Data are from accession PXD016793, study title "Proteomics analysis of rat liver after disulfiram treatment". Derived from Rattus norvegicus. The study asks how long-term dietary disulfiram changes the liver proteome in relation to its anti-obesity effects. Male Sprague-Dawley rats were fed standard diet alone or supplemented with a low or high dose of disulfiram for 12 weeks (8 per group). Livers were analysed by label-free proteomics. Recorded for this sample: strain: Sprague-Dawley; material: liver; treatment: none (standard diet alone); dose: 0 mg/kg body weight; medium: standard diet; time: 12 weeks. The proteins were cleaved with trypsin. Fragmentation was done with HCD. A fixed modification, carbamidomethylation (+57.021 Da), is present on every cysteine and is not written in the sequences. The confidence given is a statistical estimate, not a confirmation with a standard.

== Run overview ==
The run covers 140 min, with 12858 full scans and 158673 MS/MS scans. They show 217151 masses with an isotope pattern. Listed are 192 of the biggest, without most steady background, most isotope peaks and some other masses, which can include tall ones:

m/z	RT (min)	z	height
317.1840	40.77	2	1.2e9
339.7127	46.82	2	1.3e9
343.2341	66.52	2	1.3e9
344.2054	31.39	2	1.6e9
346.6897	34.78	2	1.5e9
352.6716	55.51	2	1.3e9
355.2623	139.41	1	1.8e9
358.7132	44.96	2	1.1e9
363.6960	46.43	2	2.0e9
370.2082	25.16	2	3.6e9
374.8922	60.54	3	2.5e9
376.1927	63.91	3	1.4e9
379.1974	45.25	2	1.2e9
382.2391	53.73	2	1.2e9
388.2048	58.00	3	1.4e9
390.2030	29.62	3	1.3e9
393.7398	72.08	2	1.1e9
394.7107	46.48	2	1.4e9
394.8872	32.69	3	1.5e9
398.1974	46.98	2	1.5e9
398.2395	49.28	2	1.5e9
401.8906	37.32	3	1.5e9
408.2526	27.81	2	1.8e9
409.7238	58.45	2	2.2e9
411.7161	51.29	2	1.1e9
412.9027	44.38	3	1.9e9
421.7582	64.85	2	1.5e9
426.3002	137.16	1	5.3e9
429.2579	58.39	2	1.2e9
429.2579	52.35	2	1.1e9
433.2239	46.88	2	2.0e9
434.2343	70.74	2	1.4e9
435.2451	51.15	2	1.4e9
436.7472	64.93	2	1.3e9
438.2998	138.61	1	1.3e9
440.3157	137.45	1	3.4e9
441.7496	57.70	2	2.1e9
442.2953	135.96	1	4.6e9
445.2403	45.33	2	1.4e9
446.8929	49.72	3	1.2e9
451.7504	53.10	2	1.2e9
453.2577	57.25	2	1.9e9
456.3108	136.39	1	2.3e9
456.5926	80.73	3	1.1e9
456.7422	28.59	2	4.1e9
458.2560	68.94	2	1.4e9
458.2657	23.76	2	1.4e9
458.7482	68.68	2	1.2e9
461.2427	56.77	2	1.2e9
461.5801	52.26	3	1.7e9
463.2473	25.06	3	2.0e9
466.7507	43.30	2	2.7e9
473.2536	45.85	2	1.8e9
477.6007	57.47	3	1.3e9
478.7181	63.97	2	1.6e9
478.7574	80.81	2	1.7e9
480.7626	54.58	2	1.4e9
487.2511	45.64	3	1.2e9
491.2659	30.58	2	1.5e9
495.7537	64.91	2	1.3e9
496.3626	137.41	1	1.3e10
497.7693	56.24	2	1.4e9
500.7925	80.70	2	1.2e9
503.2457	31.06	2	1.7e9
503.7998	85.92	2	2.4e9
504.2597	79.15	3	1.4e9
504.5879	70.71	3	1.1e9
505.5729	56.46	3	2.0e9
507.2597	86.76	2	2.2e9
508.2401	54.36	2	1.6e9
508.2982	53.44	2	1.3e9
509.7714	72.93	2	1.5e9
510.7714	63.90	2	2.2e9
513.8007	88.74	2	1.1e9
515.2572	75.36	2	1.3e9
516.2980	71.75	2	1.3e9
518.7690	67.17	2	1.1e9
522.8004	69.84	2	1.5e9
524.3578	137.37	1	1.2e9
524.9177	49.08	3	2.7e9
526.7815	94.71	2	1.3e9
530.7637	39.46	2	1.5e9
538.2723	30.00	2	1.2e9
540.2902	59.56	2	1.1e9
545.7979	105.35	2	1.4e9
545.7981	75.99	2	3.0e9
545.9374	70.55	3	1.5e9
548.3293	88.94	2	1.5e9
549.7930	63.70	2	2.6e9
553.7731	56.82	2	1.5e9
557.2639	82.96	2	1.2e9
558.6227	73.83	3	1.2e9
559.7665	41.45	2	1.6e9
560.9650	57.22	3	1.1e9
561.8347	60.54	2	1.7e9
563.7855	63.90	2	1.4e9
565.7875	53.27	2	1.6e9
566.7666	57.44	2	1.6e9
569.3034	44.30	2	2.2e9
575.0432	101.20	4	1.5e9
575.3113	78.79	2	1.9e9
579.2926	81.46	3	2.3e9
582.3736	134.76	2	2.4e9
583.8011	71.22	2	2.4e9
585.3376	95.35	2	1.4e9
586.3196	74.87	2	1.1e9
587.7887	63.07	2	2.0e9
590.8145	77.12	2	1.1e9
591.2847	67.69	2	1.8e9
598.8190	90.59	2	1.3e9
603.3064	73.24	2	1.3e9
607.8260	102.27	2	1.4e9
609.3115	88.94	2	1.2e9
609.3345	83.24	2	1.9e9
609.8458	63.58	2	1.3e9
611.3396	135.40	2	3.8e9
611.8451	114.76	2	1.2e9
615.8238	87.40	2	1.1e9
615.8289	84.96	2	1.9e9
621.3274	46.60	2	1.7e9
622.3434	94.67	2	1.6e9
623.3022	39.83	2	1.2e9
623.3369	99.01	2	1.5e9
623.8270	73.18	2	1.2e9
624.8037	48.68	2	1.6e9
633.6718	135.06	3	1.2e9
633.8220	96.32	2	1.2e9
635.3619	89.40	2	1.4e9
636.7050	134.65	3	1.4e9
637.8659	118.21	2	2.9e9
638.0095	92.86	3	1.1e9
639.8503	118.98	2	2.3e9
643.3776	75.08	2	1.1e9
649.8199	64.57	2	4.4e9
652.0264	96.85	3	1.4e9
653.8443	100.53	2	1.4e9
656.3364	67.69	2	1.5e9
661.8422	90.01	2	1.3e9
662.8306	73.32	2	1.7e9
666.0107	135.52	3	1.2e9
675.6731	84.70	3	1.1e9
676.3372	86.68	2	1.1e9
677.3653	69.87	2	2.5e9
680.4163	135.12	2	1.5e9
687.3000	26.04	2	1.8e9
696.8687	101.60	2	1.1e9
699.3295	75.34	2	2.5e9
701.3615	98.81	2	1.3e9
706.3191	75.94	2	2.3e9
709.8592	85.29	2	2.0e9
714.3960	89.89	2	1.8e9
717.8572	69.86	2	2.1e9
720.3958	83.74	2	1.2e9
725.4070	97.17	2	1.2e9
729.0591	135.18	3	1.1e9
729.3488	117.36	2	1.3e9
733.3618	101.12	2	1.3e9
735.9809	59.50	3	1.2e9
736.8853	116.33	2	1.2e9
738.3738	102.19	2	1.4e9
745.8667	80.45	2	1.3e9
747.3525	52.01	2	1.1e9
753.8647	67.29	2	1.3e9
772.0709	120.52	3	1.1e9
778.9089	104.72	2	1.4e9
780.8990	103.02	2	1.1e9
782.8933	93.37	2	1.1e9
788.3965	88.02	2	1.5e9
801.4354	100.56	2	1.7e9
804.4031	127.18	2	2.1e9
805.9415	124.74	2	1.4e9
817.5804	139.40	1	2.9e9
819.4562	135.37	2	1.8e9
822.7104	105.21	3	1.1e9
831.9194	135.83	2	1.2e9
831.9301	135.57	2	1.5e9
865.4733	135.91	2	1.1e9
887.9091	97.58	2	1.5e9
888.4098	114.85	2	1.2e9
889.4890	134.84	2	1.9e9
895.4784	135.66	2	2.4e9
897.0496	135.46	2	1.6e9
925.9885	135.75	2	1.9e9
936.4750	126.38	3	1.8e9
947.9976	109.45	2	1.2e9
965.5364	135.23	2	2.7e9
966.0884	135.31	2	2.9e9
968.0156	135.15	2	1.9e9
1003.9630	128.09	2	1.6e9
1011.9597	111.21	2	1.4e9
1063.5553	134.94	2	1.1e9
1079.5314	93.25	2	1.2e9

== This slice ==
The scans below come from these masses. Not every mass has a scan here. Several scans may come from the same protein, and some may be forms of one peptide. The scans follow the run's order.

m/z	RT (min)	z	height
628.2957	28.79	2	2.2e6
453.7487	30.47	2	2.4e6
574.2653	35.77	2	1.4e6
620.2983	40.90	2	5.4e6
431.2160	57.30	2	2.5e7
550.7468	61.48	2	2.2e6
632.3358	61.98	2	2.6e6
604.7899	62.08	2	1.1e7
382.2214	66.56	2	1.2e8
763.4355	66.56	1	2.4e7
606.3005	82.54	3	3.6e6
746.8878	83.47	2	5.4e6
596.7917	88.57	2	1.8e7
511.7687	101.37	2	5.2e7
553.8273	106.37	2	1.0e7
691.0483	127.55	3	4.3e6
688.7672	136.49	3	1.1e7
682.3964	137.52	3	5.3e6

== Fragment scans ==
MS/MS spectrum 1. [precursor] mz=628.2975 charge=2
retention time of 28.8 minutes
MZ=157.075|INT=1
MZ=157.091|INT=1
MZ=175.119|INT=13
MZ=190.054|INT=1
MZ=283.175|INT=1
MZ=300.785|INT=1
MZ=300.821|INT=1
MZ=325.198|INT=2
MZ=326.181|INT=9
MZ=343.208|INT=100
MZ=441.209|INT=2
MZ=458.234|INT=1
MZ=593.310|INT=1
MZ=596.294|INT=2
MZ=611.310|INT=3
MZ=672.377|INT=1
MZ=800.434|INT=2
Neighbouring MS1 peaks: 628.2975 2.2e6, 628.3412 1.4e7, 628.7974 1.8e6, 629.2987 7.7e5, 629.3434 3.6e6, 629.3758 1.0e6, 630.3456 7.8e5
First choice: [+42.0106]-M[+15.9949]EHQQQQLR, probable, 90%
Source protein: Mitochondrial import inner membrane translocase subunit Tim10 B (Timm10b, Q9R1B1)
Assigned peaks:
mz,ion
175.119,y1
190.054,b1
596.294,precursor-CH4SO++
672.377,y5
800.434,y6

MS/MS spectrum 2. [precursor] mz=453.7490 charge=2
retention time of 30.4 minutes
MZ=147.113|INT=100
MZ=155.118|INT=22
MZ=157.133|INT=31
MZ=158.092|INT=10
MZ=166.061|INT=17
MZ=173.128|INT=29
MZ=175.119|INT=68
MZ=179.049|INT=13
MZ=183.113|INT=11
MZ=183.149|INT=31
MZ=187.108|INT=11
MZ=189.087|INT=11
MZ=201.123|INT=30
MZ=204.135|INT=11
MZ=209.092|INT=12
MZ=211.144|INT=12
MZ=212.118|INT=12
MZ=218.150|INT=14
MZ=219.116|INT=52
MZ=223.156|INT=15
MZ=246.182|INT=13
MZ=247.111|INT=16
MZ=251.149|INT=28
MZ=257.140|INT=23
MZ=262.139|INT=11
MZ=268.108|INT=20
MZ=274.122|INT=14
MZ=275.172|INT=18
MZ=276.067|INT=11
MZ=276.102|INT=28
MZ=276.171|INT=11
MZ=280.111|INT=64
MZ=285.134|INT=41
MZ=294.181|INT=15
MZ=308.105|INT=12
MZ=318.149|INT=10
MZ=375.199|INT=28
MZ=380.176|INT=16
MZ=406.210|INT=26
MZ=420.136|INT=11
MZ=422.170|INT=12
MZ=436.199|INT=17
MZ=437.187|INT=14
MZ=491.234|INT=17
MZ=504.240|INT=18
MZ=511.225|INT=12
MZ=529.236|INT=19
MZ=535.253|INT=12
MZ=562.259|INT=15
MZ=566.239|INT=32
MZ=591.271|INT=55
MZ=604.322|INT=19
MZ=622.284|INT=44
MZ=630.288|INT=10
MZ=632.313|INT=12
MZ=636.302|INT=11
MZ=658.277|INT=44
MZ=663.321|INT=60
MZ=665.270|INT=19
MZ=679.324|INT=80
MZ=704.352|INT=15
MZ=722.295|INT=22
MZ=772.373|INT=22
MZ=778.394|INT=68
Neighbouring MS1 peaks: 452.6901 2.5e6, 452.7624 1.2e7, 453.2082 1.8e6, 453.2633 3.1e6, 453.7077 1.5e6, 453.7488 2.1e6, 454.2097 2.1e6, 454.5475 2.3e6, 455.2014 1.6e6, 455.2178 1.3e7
First choice: KVICMGAK, confident, 99%
Source protein: gamma-glutamylcyclotransferase (Ggct, D3ZPV8)
Assigned peaks:
mz,ion
147.113,y1
201.123,y2-NH3
211.144,b2-NH3
218.150,y2
251.149,b4++
275.172,y3
406.210,y4
420.136,int. CMGA
566.239,y5
632.313,b5
679.324,y6
778.394,y7

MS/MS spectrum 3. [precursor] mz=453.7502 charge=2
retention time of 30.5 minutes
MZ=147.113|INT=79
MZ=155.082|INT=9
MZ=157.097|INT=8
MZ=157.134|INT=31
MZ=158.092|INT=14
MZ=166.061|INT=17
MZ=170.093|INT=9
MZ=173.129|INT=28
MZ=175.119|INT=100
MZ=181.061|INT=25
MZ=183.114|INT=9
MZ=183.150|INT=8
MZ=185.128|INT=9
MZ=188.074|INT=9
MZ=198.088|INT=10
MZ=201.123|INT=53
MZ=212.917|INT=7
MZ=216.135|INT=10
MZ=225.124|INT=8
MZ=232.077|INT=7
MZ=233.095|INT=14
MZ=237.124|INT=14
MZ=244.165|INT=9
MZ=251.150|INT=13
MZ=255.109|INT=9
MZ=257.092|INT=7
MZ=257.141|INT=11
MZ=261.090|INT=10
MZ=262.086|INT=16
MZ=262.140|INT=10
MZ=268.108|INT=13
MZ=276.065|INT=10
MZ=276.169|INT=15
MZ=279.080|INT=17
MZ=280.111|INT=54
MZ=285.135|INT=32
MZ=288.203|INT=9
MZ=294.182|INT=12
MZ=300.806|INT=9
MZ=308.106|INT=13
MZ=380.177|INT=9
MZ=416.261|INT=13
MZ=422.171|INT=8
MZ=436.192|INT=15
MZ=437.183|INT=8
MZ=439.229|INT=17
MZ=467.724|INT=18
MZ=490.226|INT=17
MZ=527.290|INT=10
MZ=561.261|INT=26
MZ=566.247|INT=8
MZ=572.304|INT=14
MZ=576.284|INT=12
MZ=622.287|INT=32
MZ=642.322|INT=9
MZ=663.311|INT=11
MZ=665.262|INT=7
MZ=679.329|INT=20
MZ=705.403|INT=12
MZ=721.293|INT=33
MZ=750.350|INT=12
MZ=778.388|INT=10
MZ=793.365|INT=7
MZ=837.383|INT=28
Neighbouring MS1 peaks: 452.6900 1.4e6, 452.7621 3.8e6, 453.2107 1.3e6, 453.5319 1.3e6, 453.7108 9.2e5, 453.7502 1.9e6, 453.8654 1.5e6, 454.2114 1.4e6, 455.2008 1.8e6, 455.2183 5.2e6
Same precursor as scan 2 and at about the same time. The peaks in common include that scan's b4++, y1, y5, y6 and y7.
First choice: KVICMGAK, confident, 99%
Source protein: gamma-glutamylcyclotransferase (Ggct, D3ZPV8)
Assigned peaks:
mz,ion
147.113,y1
201.123,y2-NH3
251.150,b4++
566.247,y5
679.329,y6
778.388,y7

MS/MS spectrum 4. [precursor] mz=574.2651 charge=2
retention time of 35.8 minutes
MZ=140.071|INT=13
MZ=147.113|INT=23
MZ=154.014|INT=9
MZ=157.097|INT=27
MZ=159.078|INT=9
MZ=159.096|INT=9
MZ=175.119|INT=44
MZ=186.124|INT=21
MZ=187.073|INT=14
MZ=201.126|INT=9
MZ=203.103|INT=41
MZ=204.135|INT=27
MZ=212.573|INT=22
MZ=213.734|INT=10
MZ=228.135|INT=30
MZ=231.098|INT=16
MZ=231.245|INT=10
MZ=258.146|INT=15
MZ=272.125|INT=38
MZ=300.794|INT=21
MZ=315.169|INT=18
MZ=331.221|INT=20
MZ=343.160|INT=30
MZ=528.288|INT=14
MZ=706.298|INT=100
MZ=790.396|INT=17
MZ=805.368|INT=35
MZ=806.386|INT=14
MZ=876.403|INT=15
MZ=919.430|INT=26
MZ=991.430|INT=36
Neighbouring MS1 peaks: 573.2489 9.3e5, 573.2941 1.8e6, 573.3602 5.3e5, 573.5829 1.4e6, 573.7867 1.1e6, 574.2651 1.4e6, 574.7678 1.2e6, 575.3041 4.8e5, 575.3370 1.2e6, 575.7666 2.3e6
First choice: GVDAVGEESER, confident, 99%
Source protein: 4-hydroxybenzoate polyprenyltransferase, mitochondrial (Coq2, Q499N4)
Assigned peaks:
mz,ion
157.097,b2
159.078,int. DA-CO
175.119,y1
187.073,int. DA
228.135,int. AVG
272.125,b3
315.169,a4
343.160,b4
706.298,y6
805.368,y7
876.403,y8
991.430,y9

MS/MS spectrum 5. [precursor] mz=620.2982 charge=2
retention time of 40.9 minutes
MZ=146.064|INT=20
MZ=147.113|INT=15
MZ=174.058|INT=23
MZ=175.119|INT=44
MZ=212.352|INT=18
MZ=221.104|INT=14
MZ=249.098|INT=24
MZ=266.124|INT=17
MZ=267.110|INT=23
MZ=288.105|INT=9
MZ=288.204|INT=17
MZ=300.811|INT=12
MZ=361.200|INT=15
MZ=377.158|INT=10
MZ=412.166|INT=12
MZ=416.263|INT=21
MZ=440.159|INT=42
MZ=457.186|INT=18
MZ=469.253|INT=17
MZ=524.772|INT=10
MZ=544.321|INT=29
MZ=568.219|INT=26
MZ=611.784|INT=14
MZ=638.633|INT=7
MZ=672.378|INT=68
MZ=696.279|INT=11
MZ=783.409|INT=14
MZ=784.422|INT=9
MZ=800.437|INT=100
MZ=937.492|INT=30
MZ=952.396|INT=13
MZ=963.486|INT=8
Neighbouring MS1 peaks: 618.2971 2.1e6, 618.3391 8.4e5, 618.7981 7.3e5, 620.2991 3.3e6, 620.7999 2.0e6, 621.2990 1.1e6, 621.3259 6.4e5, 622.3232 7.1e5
Compared with scan 1, this peptide measures about 16.00 Da lighter. Recurring here: scan 1's y1, y5 and y6. Shifted by that mass: that scan's b1 to 174.058.
First choice: [+42.0106]-MEHQQQQLR, confident, 99%
Source protein: Mitochondrial import inner membrane translocase subunit Tim10 B (Timm10b, Q9R1B1)
Assigned peaks:
mz,ion
146.064,a1
174.058,b1
175.119,y1
249.098,int. EH-H2O
266.124,int. HQ
267.110,int. EH
288.204,y2
412.166,a3
416.263,y3
440.159,b3
469.253,y7++
524.772,y8-H2O++
544.321,y4
568.219,b4
611.784,precursor-NH3++
672.378,y5
696.279,b5
783.409,y6-NH3
800.437,y6
937.492,y7
952.396,b7

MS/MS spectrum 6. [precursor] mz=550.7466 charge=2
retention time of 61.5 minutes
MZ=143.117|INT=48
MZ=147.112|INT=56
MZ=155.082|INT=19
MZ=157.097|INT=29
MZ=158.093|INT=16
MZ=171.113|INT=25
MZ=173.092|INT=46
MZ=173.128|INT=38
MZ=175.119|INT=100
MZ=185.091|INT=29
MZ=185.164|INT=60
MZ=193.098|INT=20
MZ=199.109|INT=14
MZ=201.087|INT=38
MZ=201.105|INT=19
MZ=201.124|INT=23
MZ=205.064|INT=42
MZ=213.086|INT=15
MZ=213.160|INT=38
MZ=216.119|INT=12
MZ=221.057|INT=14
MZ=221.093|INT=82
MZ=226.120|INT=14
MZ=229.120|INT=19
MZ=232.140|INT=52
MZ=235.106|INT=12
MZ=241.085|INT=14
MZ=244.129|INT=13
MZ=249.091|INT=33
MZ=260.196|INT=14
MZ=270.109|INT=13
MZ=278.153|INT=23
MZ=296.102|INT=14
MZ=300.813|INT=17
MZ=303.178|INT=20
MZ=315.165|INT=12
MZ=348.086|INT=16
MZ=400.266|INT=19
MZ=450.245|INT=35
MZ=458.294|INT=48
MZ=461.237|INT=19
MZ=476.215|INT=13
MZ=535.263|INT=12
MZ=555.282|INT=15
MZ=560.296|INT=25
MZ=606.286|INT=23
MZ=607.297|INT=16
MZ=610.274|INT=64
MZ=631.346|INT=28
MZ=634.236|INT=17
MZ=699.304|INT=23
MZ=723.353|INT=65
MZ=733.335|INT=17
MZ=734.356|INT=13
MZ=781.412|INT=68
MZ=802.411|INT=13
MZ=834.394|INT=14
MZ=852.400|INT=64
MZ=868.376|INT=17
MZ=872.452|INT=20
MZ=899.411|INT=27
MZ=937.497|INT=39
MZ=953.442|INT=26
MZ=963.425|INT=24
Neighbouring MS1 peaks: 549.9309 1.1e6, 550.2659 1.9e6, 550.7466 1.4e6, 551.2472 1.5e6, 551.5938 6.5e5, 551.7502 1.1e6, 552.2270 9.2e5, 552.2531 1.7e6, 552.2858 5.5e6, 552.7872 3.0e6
First choice: M[+15.9949]TELCFQR, confident, 99%
Source protein: Mitochondrial import inner membrane translocase subunit Tim10 B (Timm10b, Q9R1B1)
Assigned peaks:
mz,ion
158.093,y1-NH3
175.119,y1
185.091,b2-CH4SO
221.093,a2
249.091,b2
303.178,y2
450.245,y3
610.274,y4
723.353,y5
834.394,y6-H2O
852.400,y6
953.442,y7

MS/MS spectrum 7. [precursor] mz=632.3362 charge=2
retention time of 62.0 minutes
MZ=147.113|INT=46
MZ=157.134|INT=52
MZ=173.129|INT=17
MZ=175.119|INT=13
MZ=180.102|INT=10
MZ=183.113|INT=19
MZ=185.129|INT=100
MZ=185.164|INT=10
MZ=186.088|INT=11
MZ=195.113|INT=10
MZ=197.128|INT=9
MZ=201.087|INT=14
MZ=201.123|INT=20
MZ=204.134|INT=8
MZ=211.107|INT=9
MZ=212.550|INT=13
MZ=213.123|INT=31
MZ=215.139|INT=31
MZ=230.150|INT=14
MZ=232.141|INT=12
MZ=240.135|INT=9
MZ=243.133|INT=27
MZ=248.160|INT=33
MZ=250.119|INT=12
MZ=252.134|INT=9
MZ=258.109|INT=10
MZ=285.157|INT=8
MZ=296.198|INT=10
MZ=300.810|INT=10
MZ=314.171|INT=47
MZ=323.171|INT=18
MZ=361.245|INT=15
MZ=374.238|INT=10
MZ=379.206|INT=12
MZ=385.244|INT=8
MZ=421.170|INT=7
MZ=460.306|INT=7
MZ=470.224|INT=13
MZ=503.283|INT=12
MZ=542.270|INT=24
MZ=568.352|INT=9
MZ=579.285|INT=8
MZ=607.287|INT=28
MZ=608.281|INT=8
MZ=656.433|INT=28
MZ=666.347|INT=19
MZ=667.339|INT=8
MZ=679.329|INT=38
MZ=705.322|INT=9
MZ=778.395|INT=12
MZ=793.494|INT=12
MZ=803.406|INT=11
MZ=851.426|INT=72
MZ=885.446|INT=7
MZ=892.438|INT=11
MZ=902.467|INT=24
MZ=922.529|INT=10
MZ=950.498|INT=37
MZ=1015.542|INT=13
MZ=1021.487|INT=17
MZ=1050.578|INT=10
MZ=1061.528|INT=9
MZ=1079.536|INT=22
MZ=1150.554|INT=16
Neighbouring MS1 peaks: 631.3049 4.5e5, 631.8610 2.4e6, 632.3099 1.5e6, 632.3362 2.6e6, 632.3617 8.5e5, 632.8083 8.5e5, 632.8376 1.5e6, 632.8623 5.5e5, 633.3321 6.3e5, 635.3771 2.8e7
First choice: LAEVGQYEQVK, confident, 99%
Source protein: CCR4-NOT transcription complex, subunit 1 (Cnot1, G3V7M0)
Assigned peaks:
mz,ion
147.113,y1
157.134,a2
185.129,b2
285.157,int. VGQ
314.171,b3
374.238,y3
421.170,int. QYE
503.283,y4
666.347,y5
851.426,y7
950.498,y8
1061.528,y9-H2O
1079.536,y9
Looks chimeric with: LEENVHYFGR (2+, m/z 632.31): y1 175.119, y2 232.141, b2 243.133, y3 379.206, y4 542.270, y5 679.329, y6 778.395, y7 892.438, y8 1021.487

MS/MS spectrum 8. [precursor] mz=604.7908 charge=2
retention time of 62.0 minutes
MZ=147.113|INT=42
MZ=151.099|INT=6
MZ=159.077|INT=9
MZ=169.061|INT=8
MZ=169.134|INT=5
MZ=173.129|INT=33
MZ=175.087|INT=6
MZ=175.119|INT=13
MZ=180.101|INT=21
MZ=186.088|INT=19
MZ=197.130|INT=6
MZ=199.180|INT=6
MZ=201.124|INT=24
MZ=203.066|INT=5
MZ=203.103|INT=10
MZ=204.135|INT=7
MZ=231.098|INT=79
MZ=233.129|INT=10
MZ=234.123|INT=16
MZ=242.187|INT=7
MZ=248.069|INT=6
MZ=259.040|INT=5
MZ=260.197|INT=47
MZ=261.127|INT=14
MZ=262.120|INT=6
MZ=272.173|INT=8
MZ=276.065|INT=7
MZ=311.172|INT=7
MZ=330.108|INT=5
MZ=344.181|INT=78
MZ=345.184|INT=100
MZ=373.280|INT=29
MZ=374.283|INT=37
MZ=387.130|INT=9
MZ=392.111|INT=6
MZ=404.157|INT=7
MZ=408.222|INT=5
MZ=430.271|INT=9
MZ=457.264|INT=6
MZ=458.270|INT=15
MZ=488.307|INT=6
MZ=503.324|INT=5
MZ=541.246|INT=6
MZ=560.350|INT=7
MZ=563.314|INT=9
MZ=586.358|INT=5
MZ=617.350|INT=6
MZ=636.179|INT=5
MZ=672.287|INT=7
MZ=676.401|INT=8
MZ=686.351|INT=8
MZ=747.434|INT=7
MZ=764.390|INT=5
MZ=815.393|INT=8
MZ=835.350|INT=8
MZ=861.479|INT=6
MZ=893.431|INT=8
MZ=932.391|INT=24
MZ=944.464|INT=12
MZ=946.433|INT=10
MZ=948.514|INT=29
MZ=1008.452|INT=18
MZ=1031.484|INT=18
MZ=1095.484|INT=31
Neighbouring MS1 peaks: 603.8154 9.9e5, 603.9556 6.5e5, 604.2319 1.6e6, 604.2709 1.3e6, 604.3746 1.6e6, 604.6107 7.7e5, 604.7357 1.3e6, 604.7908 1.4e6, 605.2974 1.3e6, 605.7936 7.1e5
First choice: ISDEM[+15.9949]EDIIK, confident, 99%
Source protein: gamma-glutamylcyclotransferase (Ggct, D3ZPV8)
Assigned peaks:
mz,ion
147.113,y1
173.129,a2
201.124,b2
242.187,y2-H2O
260.197,y2
373.280,y3
392.111,int. DEM[+15.9949]
488.307,y4
617.350,y5
764.390,y6
893.431,y7
1008.452,y8
1031.484,y9-CH4SO
1095.484,y9

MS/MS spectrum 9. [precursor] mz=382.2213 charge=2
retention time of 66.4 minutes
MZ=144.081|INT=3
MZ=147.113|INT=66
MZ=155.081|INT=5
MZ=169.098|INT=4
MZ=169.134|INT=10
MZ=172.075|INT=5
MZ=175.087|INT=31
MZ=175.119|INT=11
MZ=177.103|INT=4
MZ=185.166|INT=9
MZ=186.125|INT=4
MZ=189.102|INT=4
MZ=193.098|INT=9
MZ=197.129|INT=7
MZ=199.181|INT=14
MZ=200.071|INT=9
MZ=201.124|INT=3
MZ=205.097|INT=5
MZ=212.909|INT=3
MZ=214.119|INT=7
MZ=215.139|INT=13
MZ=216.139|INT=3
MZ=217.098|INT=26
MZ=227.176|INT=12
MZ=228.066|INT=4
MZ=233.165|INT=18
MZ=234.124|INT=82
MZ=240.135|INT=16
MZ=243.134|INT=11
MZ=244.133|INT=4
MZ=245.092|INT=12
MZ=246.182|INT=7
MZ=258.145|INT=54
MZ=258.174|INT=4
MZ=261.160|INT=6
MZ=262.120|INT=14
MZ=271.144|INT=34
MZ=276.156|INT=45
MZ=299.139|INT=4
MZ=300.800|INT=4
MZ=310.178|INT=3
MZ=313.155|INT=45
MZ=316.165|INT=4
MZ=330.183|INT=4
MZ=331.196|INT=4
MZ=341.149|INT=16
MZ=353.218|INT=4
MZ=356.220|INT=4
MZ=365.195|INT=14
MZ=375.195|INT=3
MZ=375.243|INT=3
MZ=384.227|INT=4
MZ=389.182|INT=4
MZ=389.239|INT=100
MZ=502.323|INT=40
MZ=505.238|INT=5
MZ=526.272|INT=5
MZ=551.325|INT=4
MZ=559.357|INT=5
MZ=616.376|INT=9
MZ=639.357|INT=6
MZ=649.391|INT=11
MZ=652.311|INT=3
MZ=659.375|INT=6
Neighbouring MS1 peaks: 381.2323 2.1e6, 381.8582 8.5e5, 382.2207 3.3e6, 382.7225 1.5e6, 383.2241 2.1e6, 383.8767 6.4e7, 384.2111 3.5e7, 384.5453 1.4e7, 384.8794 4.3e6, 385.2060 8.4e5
First choice: FGGIIEK, confident, 98%
Source protein: CCR4-NOT transcription complex, subunit 1 (Cnot1, G3V7M0)
Assigned peaks:
mz,ion
147.113,y1
177.103,a2
199.181,int. II-CO
205.097,b2
215.139,int. IE-CO
227.176,int. II
234.124,a3
243.134,int. IE
258.145,y2-H2O
262.120,b3
276.156,y2
356.220,int. IIE
389.239,y3
502.323,y4

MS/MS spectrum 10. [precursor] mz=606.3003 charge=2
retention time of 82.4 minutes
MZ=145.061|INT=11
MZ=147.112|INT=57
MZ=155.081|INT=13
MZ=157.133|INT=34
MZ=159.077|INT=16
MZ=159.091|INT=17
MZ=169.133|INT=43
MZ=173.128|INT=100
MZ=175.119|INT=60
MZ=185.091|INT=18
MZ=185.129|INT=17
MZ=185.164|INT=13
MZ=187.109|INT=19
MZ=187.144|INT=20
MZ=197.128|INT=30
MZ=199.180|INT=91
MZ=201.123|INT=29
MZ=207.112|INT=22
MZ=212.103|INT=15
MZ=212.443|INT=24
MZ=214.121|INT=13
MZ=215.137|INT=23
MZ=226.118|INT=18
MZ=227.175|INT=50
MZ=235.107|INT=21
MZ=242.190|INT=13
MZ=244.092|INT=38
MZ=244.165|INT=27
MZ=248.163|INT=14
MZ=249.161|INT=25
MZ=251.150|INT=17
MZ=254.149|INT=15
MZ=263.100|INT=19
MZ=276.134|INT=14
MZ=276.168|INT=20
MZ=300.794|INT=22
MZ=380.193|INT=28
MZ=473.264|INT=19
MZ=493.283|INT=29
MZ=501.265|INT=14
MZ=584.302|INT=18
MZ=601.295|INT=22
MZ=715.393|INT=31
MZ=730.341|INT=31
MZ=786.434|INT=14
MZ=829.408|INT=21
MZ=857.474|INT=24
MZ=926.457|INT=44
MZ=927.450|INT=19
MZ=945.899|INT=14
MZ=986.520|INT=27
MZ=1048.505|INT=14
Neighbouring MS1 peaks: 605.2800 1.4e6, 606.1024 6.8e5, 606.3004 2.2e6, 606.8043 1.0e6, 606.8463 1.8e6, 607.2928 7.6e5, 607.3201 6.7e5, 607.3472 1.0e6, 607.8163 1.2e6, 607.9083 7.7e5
First choice: no peptide assigned

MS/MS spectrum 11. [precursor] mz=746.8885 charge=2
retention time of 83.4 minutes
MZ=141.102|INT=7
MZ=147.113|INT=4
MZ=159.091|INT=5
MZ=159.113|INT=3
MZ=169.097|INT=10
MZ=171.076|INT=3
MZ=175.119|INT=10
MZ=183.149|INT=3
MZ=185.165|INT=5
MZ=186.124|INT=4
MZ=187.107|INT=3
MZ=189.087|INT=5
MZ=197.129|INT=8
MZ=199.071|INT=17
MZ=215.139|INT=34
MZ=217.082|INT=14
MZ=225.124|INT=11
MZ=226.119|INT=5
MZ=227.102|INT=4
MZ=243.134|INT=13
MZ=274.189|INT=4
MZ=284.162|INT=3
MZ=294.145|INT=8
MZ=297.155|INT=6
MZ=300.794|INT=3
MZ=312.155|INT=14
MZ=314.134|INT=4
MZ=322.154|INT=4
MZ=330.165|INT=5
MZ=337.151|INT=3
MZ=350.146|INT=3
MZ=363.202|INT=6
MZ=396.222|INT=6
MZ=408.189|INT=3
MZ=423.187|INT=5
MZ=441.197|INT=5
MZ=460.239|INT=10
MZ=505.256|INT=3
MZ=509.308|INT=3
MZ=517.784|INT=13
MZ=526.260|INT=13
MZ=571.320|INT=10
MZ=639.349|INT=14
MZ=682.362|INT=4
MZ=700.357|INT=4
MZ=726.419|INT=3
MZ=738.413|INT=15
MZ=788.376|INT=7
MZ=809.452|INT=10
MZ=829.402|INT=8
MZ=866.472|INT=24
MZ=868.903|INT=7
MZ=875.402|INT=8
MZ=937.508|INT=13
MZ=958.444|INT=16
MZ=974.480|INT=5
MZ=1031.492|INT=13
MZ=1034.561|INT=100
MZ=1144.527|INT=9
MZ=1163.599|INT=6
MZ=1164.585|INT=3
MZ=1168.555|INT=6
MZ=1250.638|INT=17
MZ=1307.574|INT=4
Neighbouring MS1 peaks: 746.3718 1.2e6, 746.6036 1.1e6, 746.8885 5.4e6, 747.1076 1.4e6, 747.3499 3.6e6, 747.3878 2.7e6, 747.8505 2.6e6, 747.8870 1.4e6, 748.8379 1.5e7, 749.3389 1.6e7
First choice: ELSEPAGAVIYTSR, confident, 99%
Source protein: Phosphoribosylformylglycinamidine synthase (Pfas, D4AB17)
Assigned peaks:
mz,ion
141.102,int. PA-CO
169.097,int. PA
175.119,y1
199.071,int. SE-H2O
215.139,a2
217.082,int. SE
225.124,b2-H2O
226.119,int. PAG
227.102,int. EP
243.134,b2
297.155,int. PAGA
312.155,b3-H2O
314.134,int. SEP
330.165,b3
363.202,y3
396.222,y7-H2O++
441.197,b4-H2O
509.308,int. PAGAVI
517.784,y10++
526.260,y4
639.349,y5
682.362,y13++
738.413,y6
809.452,y7
866.472,y8
937.508,y9
1034.561,y10
1163.599,y11
1250.638,y12
Looks chimeric with: TSGKPIAATM[+15.9949]CIGPEGDLHGVSPGECAVR (4+, m/z 746.61): b2 189.087, y2 274.189, y4 505.256, y7 788.376, y8 875.402, y10 1031.492, y11 1168.555

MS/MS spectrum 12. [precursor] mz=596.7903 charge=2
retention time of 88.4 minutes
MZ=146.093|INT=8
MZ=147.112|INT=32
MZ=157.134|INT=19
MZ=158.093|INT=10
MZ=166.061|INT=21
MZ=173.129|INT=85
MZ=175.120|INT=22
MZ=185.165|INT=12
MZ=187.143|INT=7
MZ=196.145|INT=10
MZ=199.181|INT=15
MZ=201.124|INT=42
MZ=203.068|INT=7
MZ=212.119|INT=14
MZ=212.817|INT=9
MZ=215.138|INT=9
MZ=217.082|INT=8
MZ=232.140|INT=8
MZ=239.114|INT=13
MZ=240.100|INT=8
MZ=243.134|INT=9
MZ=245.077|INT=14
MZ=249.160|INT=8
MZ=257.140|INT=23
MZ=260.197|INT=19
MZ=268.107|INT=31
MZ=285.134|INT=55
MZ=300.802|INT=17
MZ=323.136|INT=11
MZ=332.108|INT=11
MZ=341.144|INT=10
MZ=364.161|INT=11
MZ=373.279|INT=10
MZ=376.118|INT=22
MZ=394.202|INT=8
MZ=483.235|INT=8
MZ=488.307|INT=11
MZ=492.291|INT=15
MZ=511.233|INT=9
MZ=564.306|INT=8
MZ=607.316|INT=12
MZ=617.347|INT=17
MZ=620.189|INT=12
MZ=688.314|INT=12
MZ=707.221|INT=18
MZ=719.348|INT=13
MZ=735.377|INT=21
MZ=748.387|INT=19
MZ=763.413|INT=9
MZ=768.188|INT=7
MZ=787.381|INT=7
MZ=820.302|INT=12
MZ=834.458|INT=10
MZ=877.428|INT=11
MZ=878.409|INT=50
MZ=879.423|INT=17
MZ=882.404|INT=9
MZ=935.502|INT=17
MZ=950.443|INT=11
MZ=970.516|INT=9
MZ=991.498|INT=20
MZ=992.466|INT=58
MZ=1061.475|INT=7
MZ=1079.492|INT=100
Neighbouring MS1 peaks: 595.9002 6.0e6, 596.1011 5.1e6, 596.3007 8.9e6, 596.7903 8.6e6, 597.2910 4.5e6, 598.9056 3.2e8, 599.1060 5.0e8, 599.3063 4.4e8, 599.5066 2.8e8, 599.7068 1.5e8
Compared with scan 8, the neutral mass is about 16.00 Da lighter. Recurring here: that scan's b2, y1, y2, y3, y4 and y5. Moved by the same mass: scan 8's y6 to 748.387, y7 to 877.428, y8 to 992.466, y9 to 1079.492.
First choice: ISDEMEDIIK, confident, 99%
Source protein: gamma-glutamylcyclotransferase (Ggct, D3ZPV8)
Assigned peaks:
mz,ion
147.112,y1
173.129,a2
201.124,b2
260.197,y2
332.108,int. SDE
373.279,y3
376.118,int. DEM
488.307,y4
617.347,y5
748.387,y6
820.302,b7
877.428,y7
992.466,y8
1061.475,y9-H2O
1079.492,y9

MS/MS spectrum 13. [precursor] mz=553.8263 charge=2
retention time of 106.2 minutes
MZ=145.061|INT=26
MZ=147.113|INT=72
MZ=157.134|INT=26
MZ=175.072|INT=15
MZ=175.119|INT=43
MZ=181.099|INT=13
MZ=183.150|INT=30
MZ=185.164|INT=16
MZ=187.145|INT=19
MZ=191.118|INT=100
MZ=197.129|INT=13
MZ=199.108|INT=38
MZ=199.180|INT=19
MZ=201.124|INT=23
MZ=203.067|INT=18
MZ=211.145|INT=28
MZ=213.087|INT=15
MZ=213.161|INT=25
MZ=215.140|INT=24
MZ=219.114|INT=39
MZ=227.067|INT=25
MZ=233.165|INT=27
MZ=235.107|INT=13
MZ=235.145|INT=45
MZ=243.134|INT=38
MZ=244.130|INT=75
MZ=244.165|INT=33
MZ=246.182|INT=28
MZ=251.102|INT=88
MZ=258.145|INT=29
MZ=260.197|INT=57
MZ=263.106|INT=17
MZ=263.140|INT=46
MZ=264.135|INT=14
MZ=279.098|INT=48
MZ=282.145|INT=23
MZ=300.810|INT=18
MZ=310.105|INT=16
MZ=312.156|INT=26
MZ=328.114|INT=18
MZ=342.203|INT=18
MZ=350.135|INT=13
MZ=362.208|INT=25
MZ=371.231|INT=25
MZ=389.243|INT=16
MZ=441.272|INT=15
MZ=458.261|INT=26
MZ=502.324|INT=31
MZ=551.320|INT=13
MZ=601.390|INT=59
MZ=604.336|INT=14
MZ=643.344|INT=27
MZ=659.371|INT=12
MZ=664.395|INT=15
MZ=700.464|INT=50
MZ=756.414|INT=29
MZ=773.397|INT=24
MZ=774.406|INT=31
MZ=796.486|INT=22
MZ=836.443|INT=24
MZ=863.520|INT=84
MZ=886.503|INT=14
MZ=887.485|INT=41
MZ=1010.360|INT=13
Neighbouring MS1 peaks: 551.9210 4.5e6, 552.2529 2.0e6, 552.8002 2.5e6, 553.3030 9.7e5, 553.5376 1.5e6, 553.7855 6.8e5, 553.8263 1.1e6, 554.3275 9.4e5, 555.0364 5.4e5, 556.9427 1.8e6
First choice: SGVYVVIEIK, confident, 99%
Source protein: gamma-glutamylcyclotransferase (Ggct, D3ZPV8)
Assigned peaks:
mz,ion
145.061,b2
147.113,y1
244.130,b3
260.197,y2
342.203,int. VIE
362.208,int. VYV
371.231,y3-H2O
389.243,y3
441.272,int. VVIE
502.324,y4
601.390,y5
700.464,y6
863.520,y7

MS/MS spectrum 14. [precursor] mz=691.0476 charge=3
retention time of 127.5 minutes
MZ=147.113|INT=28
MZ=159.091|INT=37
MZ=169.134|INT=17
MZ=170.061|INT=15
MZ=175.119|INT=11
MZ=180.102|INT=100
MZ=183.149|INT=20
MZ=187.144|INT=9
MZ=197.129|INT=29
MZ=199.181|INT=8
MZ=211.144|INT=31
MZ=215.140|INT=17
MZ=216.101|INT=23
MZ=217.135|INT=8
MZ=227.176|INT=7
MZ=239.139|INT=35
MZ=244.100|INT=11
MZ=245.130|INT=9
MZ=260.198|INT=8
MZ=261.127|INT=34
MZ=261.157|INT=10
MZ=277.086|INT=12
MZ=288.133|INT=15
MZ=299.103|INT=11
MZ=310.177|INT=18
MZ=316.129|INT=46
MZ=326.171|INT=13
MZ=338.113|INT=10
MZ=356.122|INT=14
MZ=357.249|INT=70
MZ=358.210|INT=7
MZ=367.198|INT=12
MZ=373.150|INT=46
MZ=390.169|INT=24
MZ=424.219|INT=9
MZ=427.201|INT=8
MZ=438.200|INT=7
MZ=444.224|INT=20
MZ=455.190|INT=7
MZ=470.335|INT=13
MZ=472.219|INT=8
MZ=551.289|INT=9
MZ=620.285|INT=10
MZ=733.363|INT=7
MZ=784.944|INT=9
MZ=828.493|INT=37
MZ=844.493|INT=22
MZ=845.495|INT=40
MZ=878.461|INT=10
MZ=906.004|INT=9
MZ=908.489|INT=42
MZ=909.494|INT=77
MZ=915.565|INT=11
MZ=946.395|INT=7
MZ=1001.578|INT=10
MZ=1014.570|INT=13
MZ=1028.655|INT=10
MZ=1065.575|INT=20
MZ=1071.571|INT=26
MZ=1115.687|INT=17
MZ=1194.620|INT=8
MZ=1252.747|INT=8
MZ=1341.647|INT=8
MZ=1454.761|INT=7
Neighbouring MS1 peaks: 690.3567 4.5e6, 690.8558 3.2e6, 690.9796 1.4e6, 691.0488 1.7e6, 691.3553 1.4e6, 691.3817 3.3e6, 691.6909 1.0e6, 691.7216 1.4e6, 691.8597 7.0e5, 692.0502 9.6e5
First choice: LM[+15.9949]EITSQHSLNAFLLPIK, confident, 99%
Source protein: GMP synthase [glutamine-hydrolyzing] (Gmps, Q4V7C6)
Assigned peaks:
mz,ion
147.113,y1
197.129,b2-CH4SO
260.198,y2
261.127,b2
326.171,b3-CH4SO
357.249,y3
390.169,b3
470.335,y4
784.944,y14++
906.004,y16++
915.565,y8
1028.655,y9
1115.687,y10
1252.747,y11
1341.647,b12
Looks chimeric with: WEGVPFILM[+15.9949]SGK (2+, m/z 690.36): b2 316.129, b3 373.150, y4 438.200, b4 472.219, y5 551.289, y8 908.489

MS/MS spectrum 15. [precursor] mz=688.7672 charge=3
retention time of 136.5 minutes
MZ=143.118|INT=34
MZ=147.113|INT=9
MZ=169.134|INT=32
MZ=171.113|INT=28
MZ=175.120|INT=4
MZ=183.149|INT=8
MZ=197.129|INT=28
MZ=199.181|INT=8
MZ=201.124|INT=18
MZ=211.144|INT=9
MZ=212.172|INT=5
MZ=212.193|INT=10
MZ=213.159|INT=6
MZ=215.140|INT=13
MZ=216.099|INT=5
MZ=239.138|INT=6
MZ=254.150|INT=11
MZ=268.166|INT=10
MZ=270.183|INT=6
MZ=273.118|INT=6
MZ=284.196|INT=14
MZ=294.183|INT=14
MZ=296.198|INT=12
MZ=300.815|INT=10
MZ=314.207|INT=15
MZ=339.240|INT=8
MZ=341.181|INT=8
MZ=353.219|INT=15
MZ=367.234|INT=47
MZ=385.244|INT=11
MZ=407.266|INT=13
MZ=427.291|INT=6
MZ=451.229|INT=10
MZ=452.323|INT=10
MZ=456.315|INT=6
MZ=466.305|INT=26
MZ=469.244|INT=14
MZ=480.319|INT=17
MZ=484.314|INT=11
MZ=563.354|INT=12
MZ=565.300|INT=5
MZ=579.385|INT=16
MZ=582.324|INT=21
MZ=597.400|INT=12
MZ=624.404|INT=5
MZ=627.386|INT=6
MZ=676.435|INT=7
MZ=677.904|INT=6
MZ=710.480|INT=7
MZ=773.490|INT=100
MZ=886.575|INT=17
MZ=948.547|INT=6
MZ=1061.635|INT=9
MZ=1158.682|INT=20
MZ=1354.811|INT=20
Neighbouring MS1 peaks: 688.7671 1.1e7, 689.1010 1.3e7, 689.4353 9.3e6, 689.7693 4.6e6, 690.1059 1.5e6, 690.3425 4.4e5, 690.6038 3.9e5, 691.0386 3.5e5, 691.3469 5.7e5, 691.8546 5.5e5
First choice: GILTVIIPVGSQLPLGVIFK, confident, 99%
Source protein: Lysosome-associated membrane glycoprotein 2 (Lamp2, P17046)
Assigned peaks:
mz,ion
143.118,a2
147.113,y1
169.134,int. PV-CO
171.113,b2
183.149,int. IP-CO
197.129,int. PV
201.124,int. TV
211.144,int. IP
213.159,int. VI
215.140,int. LT
216.099,int. SQ
254.150,int. PVG
268.166,int. PLG
270.183,int. LGV
273.118,int. GSQ
284.196,b3
294.183,y2
296.198,int. LTV-H2O
314.207,int. LTV
341.181,int. PVGS
367.234,b4-H2O
385.244,b4
407.266,y3
427.291,int. ILTV
456.315,a5
466.305,b5-H2O
469.244,int. PVGSQ
480.319,int. PLGVI
484.314,b5
563.354,y5
579.385,b6-H2O
582.324,int. PVGSQL
597.400,b6
627.386,int. PLGVIF
676.435,y6
677.904,y13++
710.480,b7
773.490,y7
886.575,y8
1158.682,y11
1354.811,y13

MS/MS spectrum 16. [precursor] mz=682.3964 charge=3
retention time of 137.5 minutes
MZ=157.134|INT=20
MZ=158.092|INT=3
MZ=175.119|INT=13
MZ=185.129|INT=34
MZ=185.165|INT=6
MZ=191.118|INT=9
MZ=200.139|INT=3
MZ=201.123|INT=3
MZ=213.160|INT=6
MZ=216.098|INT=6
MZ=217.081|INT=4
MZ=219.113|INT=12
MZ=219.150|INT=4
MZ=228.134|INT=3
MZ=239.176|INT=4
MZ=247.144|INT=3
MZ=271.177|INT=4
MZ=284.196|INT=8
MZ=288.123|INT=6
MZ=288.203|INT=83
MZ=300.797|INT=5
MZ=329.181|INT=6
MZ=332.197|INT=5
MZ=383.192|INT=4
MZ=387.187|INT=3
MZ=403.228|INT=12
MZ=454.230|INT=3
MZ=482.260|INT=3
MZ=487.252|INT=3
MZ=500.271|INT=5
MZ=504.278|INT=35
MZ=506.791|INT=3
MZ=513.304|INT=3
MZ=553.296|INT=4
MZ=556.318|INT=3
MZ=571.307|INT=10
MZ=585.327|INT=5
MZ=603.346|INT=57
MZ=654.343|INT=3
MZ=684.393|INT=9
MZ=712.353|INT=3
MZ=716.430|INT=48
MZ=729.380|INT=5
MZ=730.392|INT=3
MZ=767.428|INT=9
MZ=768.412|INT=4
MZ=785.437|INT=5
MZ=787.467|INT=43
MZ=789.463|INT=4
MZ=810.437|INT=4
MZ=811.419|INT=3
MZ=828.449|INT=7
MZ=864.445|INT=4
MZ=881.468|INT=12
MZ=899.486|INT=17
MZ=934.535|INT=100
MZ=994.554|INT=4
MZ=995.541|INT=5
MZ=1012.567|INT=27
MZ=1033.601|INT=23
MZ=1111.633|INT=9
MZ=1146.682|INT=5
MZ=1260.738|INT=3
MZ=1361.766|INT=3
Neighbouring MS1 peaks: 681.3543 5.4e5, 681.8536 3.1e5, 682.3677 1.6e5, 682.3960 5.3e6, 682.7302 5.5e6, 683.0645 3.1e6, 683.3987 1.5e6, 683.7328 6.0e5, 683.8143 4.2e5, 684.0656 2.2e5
First choice: LAVSEALTNLVFALVTDLR, confident, 99%
Source protein: Phosphoribosylformylglycinamidine synthase (Pfas, D4AB17)
Assigned peaks:
mz,ion
157.134,a2
158.092,y1-NH3
175.119,y1
185.129,b2
185.165,int. LV-CO
191.118,int. FA-CO
200.139,int. NL-CO
201.123,int. VT
213.160,int. LV
216.098,int. TN
217.081,int. SE
219.113,int. FA
219.150,int. VF-CO
228.134,int. NL
247.144,int. VF
271.177,y2-NH3
284.196,b3
288.203,y2
329.181,int. LTN
332.197,int. FAL
387.187,int. AVSE
403.228,y3
482.260,b5-H2O
487.252,y4-NH3
500.271,b5
504.278,y4
553.296,b6-H2O
571.307,b6
585.327,y5-H2O
603.346,y5
684.393,b7
716.430,y6
767.428,b8-H2O
785.437,b8
787.467,y7
881.468,b9-H2O
899.486,b9
934.535,y8
994.554,b10-H2O
995.541,b10-NH3
1012.567,b10
1033.601,y9
1111.633,b11
1146.682,y10
1260.738,y11
1361.766,y12

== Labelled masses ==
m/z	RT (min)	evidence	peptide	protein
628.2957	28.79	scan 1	[+42.0106]-M[+15.9949]EHQQQQLR	Timm10b
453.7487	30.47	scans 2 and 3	KVICMGAK	Ggct
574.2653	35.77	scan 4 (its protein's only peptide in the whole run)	GVDAVGEESER	Coq2 (rests on one peptide)
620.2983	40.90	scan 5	[+42.0106]-MEHQQQQLR	Timm10b
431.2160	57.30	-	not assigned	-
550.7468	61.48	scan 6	M[+15.9949]TELCFQR	Timm10b
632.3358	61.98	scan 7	LAEVGQYEQVK	Cnot1
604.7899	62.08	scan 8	ISDEM[+15.9949]EDIIK	Ggct
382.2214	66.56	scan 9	FGGIIEK	Cnot1
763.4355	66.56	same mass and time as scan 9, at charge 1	FGGIIEK	Cnot1
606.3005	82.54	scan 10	not assigned	-
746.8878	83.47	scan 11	ELSEPAGAVIYTSR	Pfas
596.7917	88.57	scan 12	ISDEMEDIIK	Ggct
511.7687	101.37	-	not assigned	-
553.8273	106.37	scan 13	SGVYVVIEIK	Ggct
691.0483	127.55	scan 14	LM[+15.9949]EITSQHSLNAFLLPIK	Gmps
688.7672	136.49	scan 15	GILTVIIPVGSQLPLGVIFK	Lamp2
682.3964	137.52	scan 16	LAVSEALTNLVFALVTDLR	Pfas

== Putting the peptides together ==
- Scans 1, 5 and 6: 2 peptides of Mitochondrial import inner membrane translocase subunit Tim10 B (Timm10b, Q9R1B1). These scans cover residues 1-9 and 21-28 of its 100 residues.
- Scans 2, 3, 8, 12 and 13: 3 peptides of gamma-glutamylcyclotransferase (Ggct, D3ZPV8). These scans cover residues 112-121, 151-158 and 182-191 of its 198 residues.
- Scans 7 and 9: 2 peptides of CCR4-NOT transcription complex, subunit 1 (Cnot1, G3V7M0). These scans cover residues 460-470 and 917-923 of its 2376 residues.
- Scans 11 and 16: 2 peptides of Phosphoribosylformylglycinamidine synthase (Pfas, D4AB17). These scans cover residues 528-541 and 741-759 of its 1337 residues.